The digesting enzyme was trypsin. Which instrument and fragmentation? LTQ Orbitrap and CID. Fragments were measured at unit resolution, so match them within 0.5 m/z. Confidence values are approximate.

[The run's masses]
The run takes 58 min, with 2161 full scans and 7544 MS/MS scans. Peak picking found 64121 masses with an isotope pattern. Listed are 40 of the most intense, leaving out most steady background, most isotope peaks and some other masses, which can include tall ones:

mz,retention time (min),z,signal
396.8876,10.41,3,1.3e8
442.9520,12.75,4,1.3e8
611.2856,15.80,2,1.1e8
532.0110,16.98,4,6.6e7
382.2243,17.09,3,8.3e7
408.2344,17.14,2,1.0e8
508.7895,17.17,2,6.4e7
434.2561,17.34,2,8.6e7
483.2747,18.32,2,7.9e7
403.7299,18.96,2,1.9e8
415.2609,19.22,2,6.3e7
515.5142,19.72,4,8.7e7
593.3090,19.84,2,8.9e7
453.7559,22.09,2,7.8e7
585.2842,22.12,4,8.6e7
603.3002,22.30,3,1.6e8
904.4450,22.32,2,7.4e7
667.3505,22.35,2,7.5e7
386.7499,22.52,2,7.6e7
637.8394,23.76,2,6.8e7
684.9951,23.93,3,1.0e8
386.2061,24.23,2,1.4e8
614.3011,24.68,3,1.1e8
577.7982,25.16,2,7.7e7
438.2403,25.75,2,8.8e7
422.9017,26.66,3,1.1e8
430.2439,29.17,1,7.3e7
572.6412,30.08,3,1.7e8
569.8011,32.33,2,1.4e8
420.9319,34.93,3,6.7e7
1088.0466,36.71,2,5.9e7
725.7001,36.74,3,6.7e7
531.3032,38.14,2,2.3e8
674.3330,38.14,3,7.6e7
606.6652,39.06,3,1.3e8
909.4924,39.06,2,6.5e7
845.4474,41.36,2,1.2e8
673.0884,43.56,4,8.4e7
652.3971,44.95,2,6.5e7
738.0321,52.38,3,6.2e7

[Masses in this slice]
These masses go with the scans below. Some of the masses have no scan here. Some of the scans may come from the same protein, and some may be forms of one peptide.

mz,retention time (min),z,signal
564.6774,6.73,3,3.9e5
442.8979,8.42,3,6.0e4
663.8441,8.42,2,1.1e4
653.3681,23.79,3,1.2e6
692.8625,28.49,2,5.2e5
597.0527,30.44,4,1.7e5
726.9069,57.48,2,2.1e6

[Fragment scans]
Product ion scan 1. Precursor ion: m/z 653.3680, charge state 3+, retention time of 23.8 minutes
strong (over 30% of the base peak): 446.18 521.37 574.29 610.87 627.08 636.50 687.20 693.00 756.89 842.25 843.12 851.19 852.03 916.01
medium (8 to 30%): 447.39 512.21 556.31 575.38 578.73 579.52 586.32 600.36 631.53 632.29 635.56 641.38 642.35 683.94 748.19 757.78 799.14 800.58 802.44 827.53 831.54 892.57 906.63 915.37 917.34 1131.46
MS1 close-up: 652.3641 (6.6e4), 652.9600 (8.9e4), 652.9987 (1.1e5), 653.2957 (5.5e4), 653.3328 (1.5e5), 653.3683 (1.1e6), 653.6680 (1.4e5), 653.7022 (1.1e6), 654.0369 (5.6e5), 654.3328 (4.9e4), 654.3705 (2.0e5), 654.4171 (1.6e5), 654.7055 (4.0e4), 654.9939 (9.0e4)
Identified fragments:
y5: 600.36
y7: 800.58
y10²⁺: 578.73
y14²⁺: 756.89
y16²⁺: 842.25
b4: 446.18
b8: 802.44
b17²⁺: 892.57
Potential peptides: {"M(ox)KGLVAVSREAAELLAQR": "less likely, 35%"}

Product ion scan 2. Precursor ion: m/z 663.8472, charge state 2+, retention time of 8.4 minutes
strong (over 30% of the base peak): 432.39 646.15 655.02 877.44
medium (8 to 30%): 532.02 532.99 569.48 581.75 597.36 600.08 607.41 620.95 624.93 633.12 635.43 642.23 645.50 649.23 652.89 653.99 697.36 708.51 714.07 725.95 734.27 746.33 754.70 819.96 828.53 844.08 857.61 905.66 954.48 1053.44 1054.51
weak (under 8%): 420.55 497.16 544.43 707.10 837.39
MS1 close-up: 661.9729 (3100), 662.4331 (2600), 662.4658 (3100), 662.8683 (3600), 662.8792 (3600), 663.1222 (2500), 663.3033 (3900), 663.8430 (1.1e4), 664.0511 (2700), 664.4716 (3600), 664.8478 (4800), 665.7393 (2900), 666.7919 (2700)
Identified fragments:
y4: 432.39
y5: 569.48
y6: 697.36
y9: 954.48
y10: 1053.44
y11²⁺: 607.41
b8-H2O: 877.44
p-H2O²⁺: 655.02
y10 M+1: 1054.51
Potential peptides: {"IC(cam)VGAEKHPTSK": "almost certain, 99%"}

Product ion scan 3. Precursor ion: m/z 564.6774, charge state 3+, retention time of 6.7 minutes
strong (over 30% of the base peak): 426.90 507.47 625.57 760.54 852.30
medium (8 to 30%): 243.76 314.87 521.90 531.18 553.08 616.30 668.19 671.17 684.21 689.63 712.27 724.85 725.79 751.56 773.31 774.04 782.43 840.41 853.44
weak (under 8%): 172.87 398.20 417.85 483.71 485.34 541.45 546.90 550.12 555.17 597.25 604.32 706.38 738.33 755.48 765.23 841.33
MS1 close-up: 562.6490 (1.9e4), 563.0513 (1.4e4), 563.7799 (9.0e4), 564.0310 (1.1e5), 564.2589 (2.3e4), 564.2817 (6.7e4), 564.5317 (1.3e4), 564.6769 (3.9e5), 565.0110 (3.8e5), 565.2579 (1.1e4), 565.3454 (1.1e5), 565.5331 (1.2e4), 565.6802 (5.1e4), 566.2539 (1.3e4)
Identified fragments:
y11²⁺: 541.45
y13²⁺: 625.57
y16²⁺: 760.54
y16³⁺: 507.47
b2: 172.87
b13²⁺: 604.32
y13-H2O²⁺: 616.30
b6-H2O: 521.90
b3 or y2: 243.76
y3 or b4: 314.87
b12-H2O²⁺ or y17³⁺: 531.18
y14²⁺ or b15²⁺: 689.63
y15²⁺ or b16²⁺: 724.85
Potential peptides: {"TAAAKPAAKPATKVAAKP": "more likely than not, 80%"}

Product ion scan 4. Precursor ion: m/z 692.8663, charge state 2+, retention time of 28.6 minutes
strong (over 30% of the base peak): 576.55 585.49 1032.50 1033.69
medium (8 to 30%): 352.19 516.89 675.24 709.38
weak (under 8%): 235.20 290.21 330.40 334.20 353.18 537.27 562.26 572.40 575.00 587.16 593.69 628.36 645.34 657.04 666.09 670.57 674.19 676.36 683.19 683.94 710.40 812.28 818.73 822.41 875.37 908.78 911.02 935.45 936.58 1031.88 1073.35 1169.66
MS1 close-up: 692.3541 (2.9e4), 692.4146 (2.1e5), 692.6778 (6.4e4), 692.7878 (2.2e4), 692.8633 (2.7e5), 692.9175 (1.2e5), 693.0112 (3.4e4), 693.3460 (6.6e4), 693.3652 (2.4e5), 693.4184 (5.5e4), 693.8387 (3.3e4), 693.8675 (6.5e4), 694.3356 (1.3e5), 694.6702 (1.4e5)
Identified fragments: no assignments
Potential peptides: not identified

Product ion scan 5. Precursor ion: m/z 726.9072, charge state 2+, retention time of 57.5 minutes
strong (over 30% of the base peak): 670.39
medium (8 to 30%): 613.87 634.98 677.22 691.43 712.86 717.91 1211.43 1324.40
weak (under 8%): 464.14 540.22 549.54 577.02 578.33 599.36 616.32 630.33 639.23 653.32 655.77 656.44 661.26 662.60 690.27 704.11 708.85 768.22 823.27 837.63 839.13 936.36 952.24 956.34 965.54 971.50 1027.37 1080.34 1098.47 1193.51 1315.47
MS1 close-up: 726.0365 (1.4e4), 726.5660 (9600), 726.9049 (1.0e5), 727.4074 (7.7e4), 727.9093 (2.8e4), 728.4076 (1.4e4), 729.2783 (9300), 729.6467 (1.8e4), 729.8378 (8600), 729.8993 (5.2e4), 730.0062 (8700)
Identified fragments:
y12: 1324.40
y6-H2O: 630.33
b6-H2O: 690.27
b6-NH3: 691.43
p-H2O²⁺: 717.91
Potential peptides: {"QRVAPRPASVESR": "about even, 50%"}

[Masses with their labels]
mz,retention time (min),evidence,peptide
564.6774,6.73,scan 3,TAAAKPAAKPATKVAAKP (uncertain)
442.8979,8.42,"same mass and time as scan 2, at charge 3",IC(cam)VGAEKHPTSK
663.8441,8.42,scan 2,IC(cam)VGAEKHPTSK
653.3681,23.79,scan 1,M(ox)KGLVAVSREAAELLAQR (only a guess)
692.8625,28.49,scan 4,not assigned
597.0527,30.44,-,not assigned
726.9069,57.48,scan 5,QRVAPRPASVESR (uncertain)